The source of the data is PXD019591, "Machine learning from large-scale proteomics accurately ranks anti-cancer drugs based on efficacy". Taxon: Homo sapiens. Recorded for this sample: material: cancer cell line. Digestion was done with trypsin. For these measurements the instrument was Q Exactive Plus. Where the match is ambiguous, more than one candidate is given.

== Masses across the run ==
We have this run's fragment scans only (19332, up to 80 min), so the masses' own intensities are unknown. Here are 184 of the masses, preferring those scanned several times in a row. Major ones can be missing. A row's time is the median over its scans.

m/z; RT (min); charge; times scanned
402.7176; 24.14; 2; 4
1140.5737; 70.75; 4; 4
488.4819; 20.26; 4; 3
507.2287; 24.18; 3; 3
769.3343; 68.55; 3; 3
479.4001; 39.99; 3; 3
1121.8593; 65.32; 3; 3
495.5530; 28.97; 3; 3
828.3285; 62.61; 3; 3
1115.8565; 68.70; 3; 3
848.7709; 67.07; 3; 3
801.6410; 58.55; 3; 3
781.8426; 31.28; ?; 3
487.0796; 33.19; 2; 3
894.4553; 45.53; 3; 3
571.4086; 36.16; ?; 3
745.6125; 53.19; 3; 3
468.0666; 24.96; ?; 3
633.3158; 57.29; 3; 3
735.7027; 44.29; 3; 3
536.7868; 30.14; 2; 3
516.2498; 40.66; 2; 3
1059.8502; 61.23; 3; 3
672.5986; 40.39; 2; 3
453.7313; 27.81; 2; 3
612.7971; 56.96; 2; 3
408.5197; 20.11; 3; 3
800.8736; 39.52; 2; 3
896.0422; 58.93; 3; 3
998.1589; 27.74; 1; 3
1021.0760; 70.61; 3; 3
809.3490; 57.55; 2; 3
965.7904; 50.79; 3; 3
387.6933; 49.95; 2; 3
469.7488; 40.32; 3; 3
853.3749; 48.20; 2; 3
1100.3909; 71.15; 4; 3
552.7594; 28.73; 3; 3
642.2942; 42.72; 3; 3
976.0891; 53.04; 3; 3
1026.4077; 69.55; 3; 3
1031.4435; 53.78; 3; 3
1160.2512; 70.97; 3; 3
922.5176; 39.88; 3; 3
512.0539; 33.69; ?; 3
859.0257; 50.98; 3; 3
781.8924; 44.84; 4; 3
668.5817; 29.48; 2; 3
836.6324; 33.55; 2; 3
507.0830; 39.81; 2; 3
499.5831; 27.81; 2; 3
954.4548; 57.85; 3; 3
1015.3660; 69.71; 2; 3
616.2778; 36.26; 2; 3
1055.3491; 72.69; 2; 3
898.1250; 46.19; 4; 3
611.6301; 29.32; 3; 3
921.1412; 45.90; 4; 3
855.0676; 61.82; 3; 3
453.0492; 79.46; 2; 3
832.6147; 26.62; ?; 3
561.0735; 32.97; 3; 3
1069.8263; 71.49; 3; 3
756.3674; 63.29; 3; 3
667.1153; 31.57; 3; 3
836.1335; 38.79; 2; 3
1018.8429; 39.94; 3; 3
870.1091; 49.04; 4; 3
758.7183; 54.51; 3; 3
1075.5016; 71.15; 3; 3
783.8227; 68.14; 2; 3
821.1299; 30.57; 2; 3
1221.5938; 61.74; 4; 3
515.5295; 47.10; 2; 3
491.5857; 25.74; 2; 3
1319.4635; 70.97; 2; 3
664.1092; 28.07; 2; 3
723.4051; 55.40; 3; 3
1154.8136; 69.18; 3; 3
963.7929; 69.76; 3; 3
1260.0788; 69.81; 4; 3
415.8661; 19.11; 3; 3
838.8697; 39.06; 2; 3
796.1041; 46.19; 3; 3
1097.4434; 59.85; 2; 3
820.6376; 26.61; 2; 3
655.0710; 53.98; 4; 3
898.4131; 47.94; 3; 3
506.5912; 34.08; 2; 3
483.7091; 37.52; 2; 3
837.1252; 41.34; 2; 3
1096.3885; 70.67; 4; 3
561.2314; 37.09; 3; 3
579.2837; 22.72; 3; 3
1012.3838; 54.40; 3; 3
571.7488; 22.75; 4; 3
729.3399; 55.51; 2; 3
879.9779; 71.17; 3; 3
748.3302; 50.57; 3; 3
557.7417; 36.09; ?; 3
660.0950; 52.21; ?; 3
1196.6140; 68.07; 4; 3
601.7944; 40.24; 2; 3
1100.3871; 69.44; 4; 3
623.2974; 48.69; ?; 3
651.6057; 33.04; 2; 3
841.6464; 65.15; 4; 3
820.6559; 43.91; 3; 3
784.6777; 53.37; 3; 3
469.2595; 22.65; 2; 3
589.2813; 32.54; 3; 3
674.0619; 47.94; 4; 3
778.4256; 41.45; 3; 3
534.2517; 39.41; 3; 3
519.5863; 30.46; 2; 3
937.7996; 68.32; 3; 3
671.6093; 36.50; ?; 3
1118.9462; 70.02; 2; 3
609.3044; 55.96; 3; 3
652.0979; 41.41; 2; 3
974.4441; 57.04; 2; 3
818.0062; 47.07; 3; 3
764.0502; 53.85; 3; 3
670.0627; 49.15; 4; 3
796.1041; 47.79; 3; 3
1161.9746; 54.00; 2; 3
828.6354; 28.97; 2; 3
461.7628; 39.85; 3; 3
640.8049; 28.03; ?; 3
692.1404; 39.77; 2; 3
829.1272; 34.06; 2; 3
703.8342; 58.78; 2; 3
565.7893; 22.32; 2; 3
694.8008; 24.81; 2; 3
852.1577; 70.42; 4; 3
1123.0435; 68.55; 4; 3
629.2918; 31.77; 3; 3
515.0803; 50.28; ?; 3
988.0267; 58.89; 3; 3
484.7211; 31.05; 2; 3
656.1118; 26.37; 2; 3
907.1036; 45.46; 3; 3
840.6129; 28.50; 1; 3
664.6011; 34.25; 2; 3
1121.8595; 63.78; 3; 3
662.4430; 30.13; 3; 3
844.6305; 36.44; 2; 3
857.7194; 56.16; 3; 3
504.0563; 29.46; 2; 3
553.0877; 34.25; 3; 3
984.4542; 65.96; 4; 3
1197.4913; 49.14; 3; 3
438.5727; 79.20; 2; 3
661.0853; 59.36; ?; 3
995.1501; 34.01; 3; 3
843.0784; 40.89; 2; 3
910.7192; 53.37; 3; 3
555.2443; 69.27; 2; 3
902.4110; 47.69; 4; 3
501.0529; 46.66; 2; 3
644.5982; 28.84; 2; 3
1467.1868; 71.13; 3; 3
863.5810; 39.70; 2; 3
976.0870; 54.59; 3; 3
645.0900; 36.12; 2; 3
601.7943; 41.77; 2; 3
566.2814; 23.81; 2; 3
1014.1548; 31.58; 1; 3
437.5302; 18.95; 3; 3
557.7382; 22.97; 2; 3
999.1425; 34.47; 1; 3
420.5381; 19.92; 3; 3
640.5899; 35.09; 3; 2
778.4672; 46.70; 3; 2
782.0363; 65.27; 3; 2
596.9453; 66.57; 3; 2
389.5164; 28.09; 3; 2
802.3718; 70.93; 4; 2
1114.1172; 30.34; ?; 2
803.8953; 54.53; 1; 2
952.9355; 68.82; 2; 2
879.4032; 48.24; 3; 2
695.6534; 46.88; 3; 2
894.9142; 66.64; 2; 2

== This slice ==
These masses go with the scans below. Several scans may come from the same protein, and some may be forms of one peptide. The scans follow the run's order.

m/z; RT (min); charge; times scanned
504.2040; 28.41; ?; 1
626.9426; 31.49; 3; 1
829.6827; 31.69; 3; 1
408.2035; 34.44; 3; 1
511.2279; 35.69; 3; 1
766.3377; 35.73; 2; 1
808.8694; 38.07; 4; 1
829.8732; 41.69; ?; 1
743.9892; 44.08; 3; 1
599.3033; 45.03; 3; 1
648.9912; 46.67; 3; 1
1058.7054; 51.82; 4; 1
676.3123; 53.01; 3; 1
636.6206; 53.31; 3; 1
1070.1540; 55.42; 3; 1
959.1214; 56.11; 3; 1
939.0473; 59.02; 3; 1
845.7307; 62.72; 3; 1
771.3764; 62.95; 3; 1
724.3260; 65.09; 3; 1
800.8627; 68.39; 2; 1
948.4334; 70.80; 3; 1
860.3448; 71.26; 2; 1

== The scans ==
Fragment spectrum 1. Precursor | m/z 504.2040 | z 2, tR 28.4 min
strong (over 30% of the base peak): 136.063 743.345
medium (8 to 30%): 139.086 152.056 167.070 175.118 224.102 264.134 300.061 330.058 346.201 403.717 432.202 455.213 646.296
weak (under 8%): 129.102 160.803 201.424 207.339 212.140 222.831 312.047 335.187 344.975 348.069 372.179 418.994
Sequence: S[Phospho]PPVDC[Carbamidomethyl]PR
How sure: 99%
Fragment ions: 175.118 [y1] | 264.134 [b3-98] | 372.179 [y6^2+] | 432.202 [y3] | 455.213 [precursor-98^2+] | 646.296 [y5] | 743.345 [y6]

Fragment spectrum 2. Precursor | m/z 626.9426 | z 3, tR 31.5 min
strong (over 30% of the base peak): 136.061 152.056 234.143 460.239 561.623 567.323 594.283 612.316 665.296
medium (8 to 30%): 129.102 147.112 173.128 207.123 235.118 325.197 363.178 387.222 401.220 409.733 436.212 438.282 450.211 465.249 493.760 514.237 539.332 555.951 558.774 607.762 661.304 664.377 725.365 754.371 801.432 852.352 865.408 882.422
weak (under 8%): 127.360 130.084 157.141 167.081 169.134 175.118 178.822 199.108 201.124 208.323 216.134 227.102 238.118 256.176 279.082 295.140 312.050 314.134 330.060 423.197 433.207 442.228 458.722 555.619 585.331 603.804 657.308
Sequence: RVS[Phospho]LEPHQGPGT[Phospho]PESK
How sure: 99%
Fragment ions: 129.102 [y1-18] | 130.084 [y1-17] | 147.112 [y1] | 199.108 [internal EP-28] | 207.123 [internal PH-28] | 216.134 [y2-18] | 227.102 [internal EP] | 234.143 [y2] | 235.118 [internal PH] | 256.176 [b2] | 314.134 [internal PES] | 325.197 [b3-98] | 363.178 [internal PHQ] | 401.220 [b7-98^2+] | 438.282 [b4-98] | 442.228 [y4-18] | 450.211 [b7^2+] | 460.239 [y4] | 465.249 [b8-98^2+] | 493.760 [b9-98^2+] | 514.237 [b8^2+] | 558.774 [y11-98^2+] | 567.323 [b5-98] | 594.283 [precursor-98^3+] | 607.762 [y11^2+] | 661.304 [b12-98^2+] | 664.377 [b6-98] | 665.296 [b5] | 754.371 [y8-98] | 801.432 [b7-98] | 852.352 [y8] | 882.422 [y9-98]

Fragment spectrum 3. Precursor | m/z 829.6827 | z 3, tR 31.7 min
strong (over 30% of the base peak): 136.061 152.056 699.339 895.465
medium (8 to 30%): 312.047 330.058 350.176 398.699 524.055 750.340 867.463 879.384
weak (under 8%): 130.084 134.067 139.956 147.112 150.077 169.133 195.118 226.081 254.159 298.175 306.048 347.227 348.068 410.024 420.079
Sequence: RPTETNPVTSNS[Phospho]DEEC[Carbamidomethyl]NETVK
How sure: 40%
Runners-up: RPTETNPVTS[Phospho]NSDEEC[Carbamidomethyl]NETVK, probability 35%; RPTETNPVT[Phospho]SNSDEEC[Carbamidomethyl]NETVK, probability 15%
Fragment ions (best match): 130.084 [y1-17] | 147.112 [y1] | 254.159 [b2] | 298.175 [internal PVT] | 347.227 [y3] | 350.176 [b6^2+] | 398.699 [b7^2+] | 699.339 [b6] | 750.340 [y6] | 867.463 [a8] | 879.384 [y7] | 895.465 [b8]

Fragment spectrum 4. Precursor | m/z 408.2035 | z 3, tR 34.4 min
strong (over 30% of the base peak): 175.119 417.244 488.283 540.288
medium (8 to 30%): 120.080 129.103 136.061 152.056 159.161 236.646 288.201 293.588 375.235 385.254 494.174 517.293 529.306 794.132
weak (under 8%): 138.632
Sequence: LY[Phospho]HSLGPVTR
How sure: 55%
Runners-up: LYHS[Phospho]LGPVTR, probability 35%
Fragment ions (best match): 175.119 [y1] | 236.646 [y4^2+] | 375.235 [y3] | 494.174 [b3] | 529.306 [y5]

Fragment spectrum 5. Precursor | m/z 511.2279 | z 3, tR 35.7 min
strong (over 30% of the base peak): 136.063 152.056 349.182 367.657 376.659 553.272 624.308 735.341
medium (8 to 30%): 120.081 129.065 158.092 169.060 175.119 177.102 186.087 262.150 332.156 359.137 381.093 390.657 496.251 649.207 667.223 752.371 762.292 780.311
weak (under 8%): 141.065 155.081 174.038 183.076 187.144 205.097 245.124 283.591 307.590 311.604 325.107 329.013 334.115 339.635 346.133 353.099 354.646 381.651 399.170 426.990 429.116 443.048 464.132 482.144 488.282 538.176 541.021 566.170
Sequence: GQY[Phospho]HTLQAGFSSR
How sure: 99%
Fragment ions: 120.081 [Imm-F] | 129.065 [internal AG] | 158.092 [a2] | 169.060 [b2-17] | 175.119 [y1] | 177.102 [internal GF-28] | 186.087 [b2] | 205.097 [internal GF] | 245.124 [y2-17] | 262.150 [y2] | 283.591 [b4^2+] | 325.107 [b5-18^2+] | 332.156 [y3-17] | 334.115 [b5^2+] | 349.182 [y3] | 353.099 [internal Y[Phospho]H-28] | 381.093 [internal Y[Phospho]H] | 381.651 [b6-18^2+] | 390.657 [b6^2+] | 429.116 [b3] | 464.132 [internal Y[Phospho]HT-18] | 482.144 [internal Y[Phospho]HT] | 496.251 [y4] | 538.176 [a4] | 553.272 [y5] | 566.170 [b4] | 624.308 [y6] | 649.207 [b5-18] | 667.223 [b5] | 735.341 [y7-17] | 752.371 [y7] | 762.292 [b6-18] | 780.311 [b6]

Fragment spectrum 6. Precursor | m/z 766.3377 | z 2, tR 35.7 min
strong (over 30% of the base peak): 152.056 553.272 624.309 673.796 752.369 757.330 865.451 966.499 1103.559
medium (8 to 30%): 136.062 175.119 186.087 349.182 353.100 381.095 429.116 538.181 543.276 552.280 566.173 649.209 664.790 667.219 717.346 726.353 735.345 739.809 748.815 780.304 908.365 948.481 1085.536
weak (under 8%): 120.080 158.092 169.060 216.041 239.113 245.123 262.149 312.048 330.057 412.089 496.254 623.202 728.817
Same neutral mass as scan 5, at another charge and at about the same time. The peaks in common include that scan's b6, y1, y2, y3, y4, y5, y6 and y7.
Sequence: GQY[Phospho]HTLQAGFSSR
How sure: 99%
Fragment ions: 120.080 [Imm-F] | 158.092 [a2] | 169.060 [b2-17] | 175.119 [y1] | 186.087 [b2] | 216.041 [Imm-Y(ph)] | 239.113 [internal HT] | 245.123 [y2-17] | 262.149 [y2] | 349.182 [y3] | 353.100 [internal Y[Phospho]H-28] | 381.095 [internal Y[Phospho]H] | 412.089 [b3-17] | 429.116 [b3] | 496.254 [y4] | 538.181 [a4] | 543.276 [y10-18^2+] | 552.280 [y10^2+] | 553.272 [y5] | 566.173 [b4] | 624.309 [y6] | 649.209 [b5-18] | 664.790 [y11-18^2+] | 667.219 [b5] | 673.796 [y11^2+] | 717.346 [precursor-98^2+] | 728.817 [y12-18^2+] | 735.345 [y7-17] | 752.369 [y7] | 757.330 [precursor-18^2+] | 780.304 [b6] | 865.451 [y8] | 908.365 [b7] | 948.481 [y9-18] | 966.499 [y9] | 1103.559 [y10]

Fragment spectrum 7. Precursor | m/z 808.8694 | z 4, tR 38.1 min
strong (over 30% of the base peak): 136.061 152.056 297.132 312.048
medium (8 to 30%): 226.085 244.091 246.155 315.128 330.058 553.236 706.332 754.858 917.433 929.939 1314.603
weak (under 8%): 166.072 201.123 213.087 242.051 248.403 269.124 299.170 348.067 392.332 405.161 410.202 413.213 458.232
Sequence: ENALSSGTLQEEQRT[Phospho]PPPGQDTQQFHEK
How sure: 35%
Runners-up: ENALSS[Phospho]GTLQEEQRTPPPGQDTQQFHEK, probability 20%; ENALS[Phospho]SGTLQEEQRTPPPGQDTQQFHEK, probability 20%; ENALSSGT[Phospho]LQEEQRTPPPGQDTQQFHEK, probability 15%
Fragment ions (best match): 244.091 [b2] | 299.170 [internal NAL] | 315.128 [b3] | 410.202 [b4-18] | 413.213 [y3] | 706.332 [y12^2+] | 754.858 [y13^2+] | 1314.603 [y11]

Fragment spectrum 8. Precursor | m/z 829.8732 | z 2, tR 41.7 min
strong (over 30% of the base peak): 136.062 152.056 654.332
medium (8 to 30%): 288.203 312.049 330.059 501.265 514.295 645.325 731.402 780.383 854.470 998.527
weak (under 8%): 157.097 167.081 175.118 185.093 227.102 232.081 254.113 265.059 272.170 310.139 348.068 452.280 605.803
Sequence: S[Phospho]PSPPDGSPAATPEIR
How sure: 70%
Runners-up: SPS[Phospho]PPDGSPAATPEIR, probability 25%
Fragment ions (best match): 167.081 [b2-98] | 175.118 [y1] | 254.113 [b3-98] | 265.059 [b2] | 288.203 [y2] | 310.139 [internal PPD] | 514.295 [y4] | 605.803 [y12^2+] | 645.325 [y13-18^2+] | 654.332 [y13^2+] | 854.470 [y8] | 998.527 [y10]

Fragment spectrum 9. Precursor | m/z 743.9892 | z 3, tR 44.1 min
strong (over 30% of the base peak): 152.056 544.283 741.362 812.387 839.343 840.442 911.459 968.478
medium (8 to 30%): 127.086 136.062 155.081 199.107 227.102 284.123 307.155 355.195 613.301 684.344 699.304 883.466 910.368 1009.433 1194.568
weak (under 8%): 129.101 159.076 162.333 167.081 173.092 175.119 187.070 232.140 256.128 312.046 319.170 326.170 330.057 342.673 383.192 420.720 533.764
Sequence: SAAS[Phospho]REDLVGPEVGAS[Phospho]PQSGR
How sure: 75%
Runners-up: S[Phospho]AASREDLVGPEVGAS[Phospho]PQSGR, probability 25%
Fragment ions (best match): 127.086 [internal GP-28] | 155.081 [internal GP] | 159.076 [b2] | 175.119 [y1] | 199.107 [internal PE-28] | 227.102 [internal PE] | 232.140 [y2] | 284.123 [internal GPE] | 307.155 [y6-98^2+] | 319.170 [y3] | 326.170 [internal PEV] | 342.673 [y7-98^2+] | 383.192 [internal VGPE] | 420.720 [y9-98^2+] | 533.764 [y11-98^2+] | 544.283 [y5] | 613.301 [y6-98] | 684.344 [y7-98] | 699.304 [b7-98] | 741.362 [y8-98] | 812.387 [b8-98] | 839.343 [y8] | 910.368 [b8] | 911.459 [b9-98] | 968.478 [b10-98] | 1009.433 [b9] | 1194.568 [b12-98]

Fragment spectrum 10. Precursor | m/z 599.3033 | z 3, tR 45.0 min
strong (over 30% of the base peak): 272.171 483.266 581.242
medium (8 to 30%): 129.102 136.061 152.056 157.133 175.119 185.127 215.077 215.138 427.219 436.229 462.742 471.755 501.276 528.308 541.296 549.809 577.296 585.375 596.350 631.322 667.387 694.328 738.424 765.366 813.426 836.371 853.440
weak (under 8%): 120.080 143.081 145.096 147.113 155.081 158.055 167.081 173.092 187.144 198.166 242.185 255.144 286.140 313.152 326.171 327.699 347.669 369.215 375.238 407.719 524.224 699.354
Sequence: IATTTASAATAAAIGAT[Phospho]PR
How sure: 90%
Fragment ions: 143.081 [internal AA] | 145.096 [internal AT-28] | 155.081 [internal AT-18] | 157.133 [a2] | 173.092 [internal AT] | 175.119 [y1] | 185.127 [b2] | 255.144 [y2-17] | 272.171 [y2] | 347.669 [y6^2+] | 369.215 [b4-18] | 483.266 [y5-98] | 524.224 [y4] | 541.296 [b6-18] | 581.242 [y5] | 596.350 [y6-98] | 667.387 [y7-98] | 694.328 [y6] | 738.424 [y8-98] | 765.366 [y7]

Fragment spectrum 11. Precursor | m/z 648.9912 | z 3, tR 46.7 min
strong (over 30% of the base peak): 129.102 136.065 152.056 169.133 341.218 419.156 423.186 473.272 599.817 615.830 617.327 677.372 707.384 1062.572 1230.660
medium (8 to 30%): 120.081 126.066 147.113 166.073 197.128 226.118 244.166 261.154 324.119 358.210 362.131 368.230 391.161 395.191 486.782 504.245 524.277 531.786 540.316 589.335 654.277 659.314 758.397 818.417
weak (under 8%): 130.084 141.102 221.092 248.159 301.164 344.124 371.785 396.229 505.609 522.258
Sequence: IS[Phospho]TYGLPAGGIQPHPQTK
How sure: 55%
Runners-up: IST[Phospho]YGLPAGGIQPHPQTK, probability 35%
Fragment ions (best match): 129.102 [y1-18] | 130.084 [y1-17] | 147.113 [y1] | 226.118 [internal PAG] | 248.159 [y2] | 358.210 [y3-18] | 473.272 [y4] | 504.245 [b5-98] | 531.786 [y10^2+] | 615.830 [y12^2+] | 617.327 [b6-98] | 707.384 [y6] | 818.417 [y7-17] | 1062.572 [y10] | 1230.660 [y12]

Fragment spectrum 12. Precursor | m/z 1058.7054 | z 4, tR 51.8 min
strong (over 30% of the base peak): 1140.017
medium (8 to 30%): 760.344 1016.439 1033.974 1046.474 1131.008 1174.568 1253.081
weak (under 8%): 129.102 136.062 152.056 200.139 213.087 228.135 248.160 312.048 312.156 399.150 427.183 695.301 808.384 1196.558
Sequence: EKDAES[Phospho]VEC[Carbamidomethyl]PDADSLNIPDVDEEGYSIKPETNQNDTK
How sure: 30%
Runners-up: EKDAESVEC[Carbamidomethyl]PDADS[Phospho]LNIPDVDEEGYSIKPETNQNDTK, probability 30%
Fragment ions (best match): 129.102 [y1-18] | 200.139 [internal LN-28] | 213.087 [internal PD] | 228.135 [internal LN] | 248.160 [y2] | 312.156 [internal PDV] | 399.150 [internal PDAD] | 427.183 [b4-17] | 760.344 [y20^3+] | 1033.974 [y18^2+] | 1046.474 [y9] | 1131.008 [y20-18^2+] | 1140.017 [y20^2+] | 1174.568 [y10] | 1196.558 [y21^2+]

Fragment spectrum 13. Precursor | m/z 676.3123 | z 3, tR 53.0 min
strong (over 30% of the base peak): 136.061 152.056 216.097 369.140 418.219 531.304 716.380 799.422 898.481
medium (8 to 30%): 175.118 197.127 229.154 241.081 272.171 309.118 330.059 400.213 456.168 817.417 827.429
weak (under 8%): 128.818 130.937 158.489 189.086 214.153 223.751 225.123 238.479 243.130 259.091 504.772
Sequence: EEQSQITSQVT[Phospho]GQIGWR
How sure: 90%
Fragment ions: 175.118 [y1] | 189.086 [internal TS] | 216.097 [internal QS] | 241.081 [b2-18] | 259.091 [b2] | 369.140 [b3-18] | 400.213 [y7-98^2+] | 418.219 [y3] | 456.168 [b4-18] | 531.304 [y4] | 716.380 [y6] | 799.422 [y7-98] | 898.481 [y8-98]

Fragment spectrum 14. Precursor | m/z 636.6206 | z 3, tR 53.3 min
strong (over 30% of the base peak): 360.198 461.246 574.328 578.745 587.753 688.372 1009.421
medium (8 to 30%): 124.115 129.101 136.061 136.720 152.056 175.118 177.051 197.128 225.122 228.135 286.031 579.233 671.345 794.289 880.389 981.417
Sequence: [Gln->pyro-Glu]-QIS[Phospho]DGEREELNLTANR
How sure: 99%
Fragment ions: 175.118 [y1] | 197.128 [a2] | 225.122 [b2] | 228.135 [internal LN] | 360.198 [y3] | 461.246 [y4] | 574.328 [y5] | 671.345 [y6-17] | 688.372 [y6] | 1009.421 [b9-98]

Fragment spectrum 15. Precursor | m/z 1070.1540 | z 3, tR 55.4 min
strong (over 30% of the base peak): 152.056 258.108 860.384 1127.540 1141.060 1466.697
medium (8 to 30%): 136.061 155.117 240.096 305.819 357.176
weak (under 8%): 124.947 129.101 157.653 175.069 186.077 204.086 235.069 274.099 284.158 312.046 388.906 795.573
Sequence: SST[Phospho]VTGGEEPTPSVAYVHTTPGLPSGWEER
How sure: 20%
Runners-up: SSTVT[Phospho]GGEEPTPSVAYVHTTPGLPSGWEER, probability 15%; SS[Phospho]TVTGGEEPTPSVAYVHTTPGLPSGWEER, probability 10%; S[Phospho]STVTGGEEPTPSVAYVHTTPGLPSGWEER, probability 10%
Fragment ions (best match): 175.069 [b2] | 258.108 [b3-98] | 284.158 [internal PSV] | 357.176 [b4-98] | 860.384 [y7] | 1127.540 [y10] | 1141.060 [y21^2+] | 1466.697 [y13]

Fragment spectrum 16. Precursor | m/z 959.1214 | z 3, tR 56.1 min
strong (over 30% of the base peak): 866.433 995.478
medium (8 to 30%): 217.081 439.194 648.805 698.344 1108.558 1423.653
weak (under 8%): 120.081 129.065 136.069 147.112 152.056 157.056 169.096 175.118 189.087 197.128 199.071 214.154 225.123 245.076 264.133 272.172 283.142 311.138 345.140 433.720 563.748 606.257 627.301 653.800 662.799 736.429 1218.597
Sequence: LGPGGLDDRY[Phospho]SLVSEQLEPAATSTYR
How sure: 65%
Runners-up: LGPGGLDDRYS[Phospho]LVSEQLEPAATSTYR, probability 20%
Fragment ions (best match): 169.096 [internal PA] | 175.118 [y1] | 189.087 [internal TS] | 199.071 [internal SE-18] | 217.081 [internal SE] | 345.140 [internal SEQ] | 433.720 [y8^2+] | 606.257 [b11^2+] | 627.301 [y5] | 662.799 [b12^2+] | 698.344 [y6] | 866.433 [y8] | 995.478 [y9] | 1108.558 [y10] | 1218.597 [y11-18] | 1423.653 [b13]

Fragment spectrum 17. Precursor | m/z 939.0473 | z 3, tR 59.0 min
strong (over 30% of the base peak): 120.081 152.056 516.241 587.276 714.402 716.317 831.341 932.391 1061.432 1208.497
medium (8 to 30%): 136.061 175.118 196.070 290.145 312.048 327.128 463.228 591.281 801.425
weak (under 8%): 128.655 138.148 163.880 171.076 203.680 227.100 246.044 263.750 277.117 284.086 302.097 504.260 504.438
Sequence: unassigned

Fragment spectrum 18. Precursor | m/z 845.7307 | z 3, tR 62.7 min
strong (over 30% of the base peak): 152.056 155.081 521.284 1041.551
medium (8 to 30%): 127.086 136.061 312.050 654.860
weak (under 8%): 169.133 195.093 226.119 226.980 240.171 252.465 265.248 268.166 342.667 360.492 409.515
Sequence: T[Phospho]PIQVESS[Phospho]PQPGLPAGEQLEGLK
How sure: 40%
Runners-up: T[Phospho]PIQVES[Phospho]SPQPGLPAGEQLEGLK, probability 10%; TPIQVES[Phospho]S[Phospho]PQPGLPAGEQLEGLK, probability 10%
Fragment ions (best match): 127.086 [internal PG-28] | 155.081 [internal PG] | 226.119 [internal PQ] | 268.166 [internal PGL] | 521.284 [y10^2+] | 654.860 [y13^2+] | 1041.551 [y10]

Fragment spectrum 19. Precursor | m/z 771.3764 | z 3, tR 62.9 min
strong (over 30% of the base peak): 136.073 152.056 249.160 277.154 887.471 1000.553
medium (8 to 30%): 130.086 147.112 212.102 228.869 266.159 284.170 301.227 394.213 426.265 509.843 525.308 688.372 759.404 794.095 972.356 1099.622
Sequence: YLMAS[Phospho]DPNLQVLGAAYIQHK
How sure: 99%
Fragment ions: 130.086 [y1-17] | 136.073 [Imm-Y] | 147.112 [y1] | 212.102 [internal PN] | 249.160 [a2] | 266.159 [y2-18] | 277.154 [b2] | 284.170 [y2] | 525.308 [y4] | 688.372 [y5] | 759.404 [y6] | 887.471 [y8] | 972.356 [b8] | 1000.553 [y9] | 1099.622 [y10]

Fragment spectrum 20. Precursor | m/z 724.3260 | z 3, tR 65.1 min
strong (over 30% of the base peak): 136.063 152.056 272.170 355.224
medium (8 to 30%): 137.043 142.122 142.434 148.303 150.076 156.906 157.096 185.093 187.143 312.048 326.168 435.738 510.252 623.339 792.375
Sequence: [Acetyl]-MEPS[Phospho]PAAGGLETTRLVS[Phospho]PR
How sure: 45%
Runners-up: [Acetyl]-MEPSPAAGGLETT[Phospho]RLVS[Phospho]PR, probability 5%; [Acetyl]-MEPSPAAGGLET[Phospho]TRLVS[Phospho]PR, probability 5%
Fragment ions (best match): 272.170 [y2] | 326.168 [y5^2+] | 355.224 [y6-98^2+]

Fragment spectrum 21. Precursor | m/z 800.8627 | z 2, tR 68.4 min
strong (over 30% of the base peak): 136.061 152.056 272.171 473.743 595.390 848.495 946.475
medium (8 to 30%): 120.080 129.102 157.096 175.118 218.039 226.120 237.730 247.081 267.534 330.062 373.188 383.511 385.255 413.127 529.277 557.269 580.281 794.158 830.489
Sequence: GVS[Phospho]MSLPSS[Phospho]PLLPR
How sure: 55%
Runners-up: GVSMS[Phospho]LPSS[Phospho]PLLPR, probability 25%; GVS[Phospho]MSLPS[Phospho]SPLLPR, probability 10%
Fragment ions (best match): 129.102 [a2] | 157.096 [b2] | 175.118 [y1] | 226.120 [b3-98] | 272.171 [y2] | 385.255 [y3] | 473.743 [y8^2+] | 557.269 [b6-98] | 595.390 [y5] | 848.495 [y8-98] | 946.475 [y8]

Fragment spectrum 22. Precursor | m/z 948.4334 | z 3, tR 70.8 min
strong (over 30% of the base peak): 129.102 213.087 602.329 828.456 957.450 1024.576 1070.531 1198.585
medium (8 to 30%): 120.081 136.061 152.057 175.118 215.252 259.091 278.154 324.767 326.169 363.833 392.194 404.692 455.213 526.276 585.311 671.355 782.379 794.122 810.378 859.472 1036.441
Sequence: [Gln->pyro-Glu]-QTELFAHFIQPSAQKS[Phospho]PTS[Phospho]PLNMK
How sure: 70%
Runners-up: [Gln->pyro-Glu]-QTELFAHFIQPSAQKSPT[Phospho]S[Phospho]PLNMK, probability 10%; [Gln->pyro-Glu]-QTELFAHFIQPS[Phospho]AQKSPTS[Phospho]PLNMK, probability 10%
Fragment ions (best match): 120.081 [Imm-F] | 129.102 [y1-18] | 213.087 [b2] | 278.154 [y2] | 392.194 [y3] | 455.213 [b4] | 526.276 [internal HFIQ] | 585.311 [y5-17] | 602.329 [y5] | 671.355 [y6-98] | 782.379 [b14-18^2+] | 810.378 [b7] | 957.450 [b8] | 1036.441 [y9-98] | 1070.531 [b9] | 1198.585 [b10]

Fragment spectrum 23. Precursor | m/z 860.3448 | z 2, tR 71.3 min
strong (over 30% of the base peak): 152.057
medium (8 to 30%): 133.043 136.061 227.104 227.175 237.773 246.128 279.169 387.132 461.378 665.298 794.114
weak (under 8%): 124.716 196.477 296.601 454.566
Sequence: ILENSEDSS[Phospho]PEC[Carbamidomethyl]LF
How sure: 40%
Runners-up: ILENSEDS[Phospho]SPEC[Carbamidomethyl]LF, probability 10%; ILENS[Phospho]EDSSPEC[Carbamidomethyl]LF, probability 10%
Fragment ions (best match): 133.043 [Imm-C(cam)] | 227.175 [b2] | 279.169 [y2] | 665.298 [y5]

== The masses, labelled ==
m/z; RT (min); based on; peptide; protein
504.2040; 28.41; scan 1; S[Phospho]PPVDC[Carbamidomethyl]PR; CARMIL1
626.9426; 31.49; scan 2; RVS[Phospho]LEPHQGPGT[Phospho]PESK; NUMA1
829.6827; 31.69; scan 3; RPTETNPVTSNS[Phospho]DEEC[Carbamidomethyl]NETVK (site uncertain); ATRX
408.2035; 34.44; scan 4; LY[Phospho]HSLGPVTR (site uncertain); RALGPS2
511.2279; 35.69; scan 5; GQY[Phospho]HTLQAGFSSR; PKP3
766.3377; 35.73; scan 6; GQY[Phospho]HTLQAGFSSR; PKP3
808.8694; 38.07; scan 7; ENALSSGTLQEEQRT[Phospho]PPPGQDTQQFHEK (site uncertain); AKAP13
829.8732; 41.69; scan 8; S[Phospho]PSPPDGSPAATPEIR (site uncertain); BIN1
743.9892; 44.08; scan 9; SAAS[Phospho]REDLVGPEVGAS[Phospho]PQSGR (site uncertain); RALGPS2
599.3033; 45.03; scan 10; IATTTASAATAAAIGAT[Phospho]PR; NUMA1
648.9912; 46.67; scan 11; IS[Phospho]TYGLPAGGIQPHPQTK (site uncertain); CD2AP
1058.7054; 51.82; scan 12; EKDAES[Phospho]VEC[Carbamidomethyl]PDADSLNIPDVDEEGYSIKPETNQNDTK (only a guess); FCHO2, if the peptide is right
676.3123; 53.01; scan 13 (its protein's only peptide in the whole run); EEQSQITSQVT[Phospho]GQIGWR; AP2M1 (rests on one peptide)
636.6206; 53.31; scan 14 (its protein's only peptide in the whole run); [Gln->pyro-Glu]-QIS[Phospho]DGEREELNLTANR; BAG2 (rests on one peptide)
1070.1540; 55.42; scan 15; SST[Phospho]VTGGEEPTPSVAYVHTTPGLPSGWEER (only a guess); NEDD4L, if the peptide is right
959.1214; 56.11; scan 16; LGPGGLDDRY[Phospho]SLVSEQLEPAATSTYR (site uncertain); PKP3
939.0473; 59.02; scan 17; not assigned; -
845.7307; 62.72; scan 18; T[Phospho]PIQVESS[Phospho]PQPGLPAGEQLEGLK (only a guess); CDCA3, if the peptide is right
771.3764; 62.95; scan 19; YLMAS[Phospho]DPNLQVLGAAYIQHK; PKP3
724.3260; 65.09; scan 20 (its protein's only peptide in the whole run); [Acetyl]-MEPS[Phospho]PAAGGLETTRLVS[Phospho]PR (only a guess); SLC30A3, if the peptide is right (rests on one peptide)
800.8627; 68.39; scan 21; GVS[Phospho]MSLPSS[Phospho]PLLPR (site uncertain); TANC1
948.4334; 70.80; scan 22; [Gln->pyro-Glu]-QTELFAHFIQPSAQKS[Phospho]PTS[Phospho]PLNMK (site uncertain); SMARCA1
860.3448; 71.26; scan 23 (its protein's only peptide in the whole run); ILENSEDSS[Phospho]PEC[Carbamidomethyl]LF (only a guess); HELLS, if the peptide is right (rests on one peptide)

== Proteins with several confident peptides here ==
- Scans 2 and 10: 2 peptides of Nuclear mitotic apparatus protein 1 (NUMA1, Q14980). These scans cover residues 1989-2004 and 2090-2108 of its 2115 residues.
- Scans 4 and 9: 2 peptides of Ras-specific guanine nucleotide-releasing factor RalGPS2 (RALGPS2, Q86X27). These scans cover residues 293-313 and 419-428 of its 583 residues.
- Scans 5, 6, 16 and 19: 3 peptides of Plakophilin-3 (PKP3, Q9Y446). These scans cover residues 82-94, 186-211 and 327-346 of its 797 residues.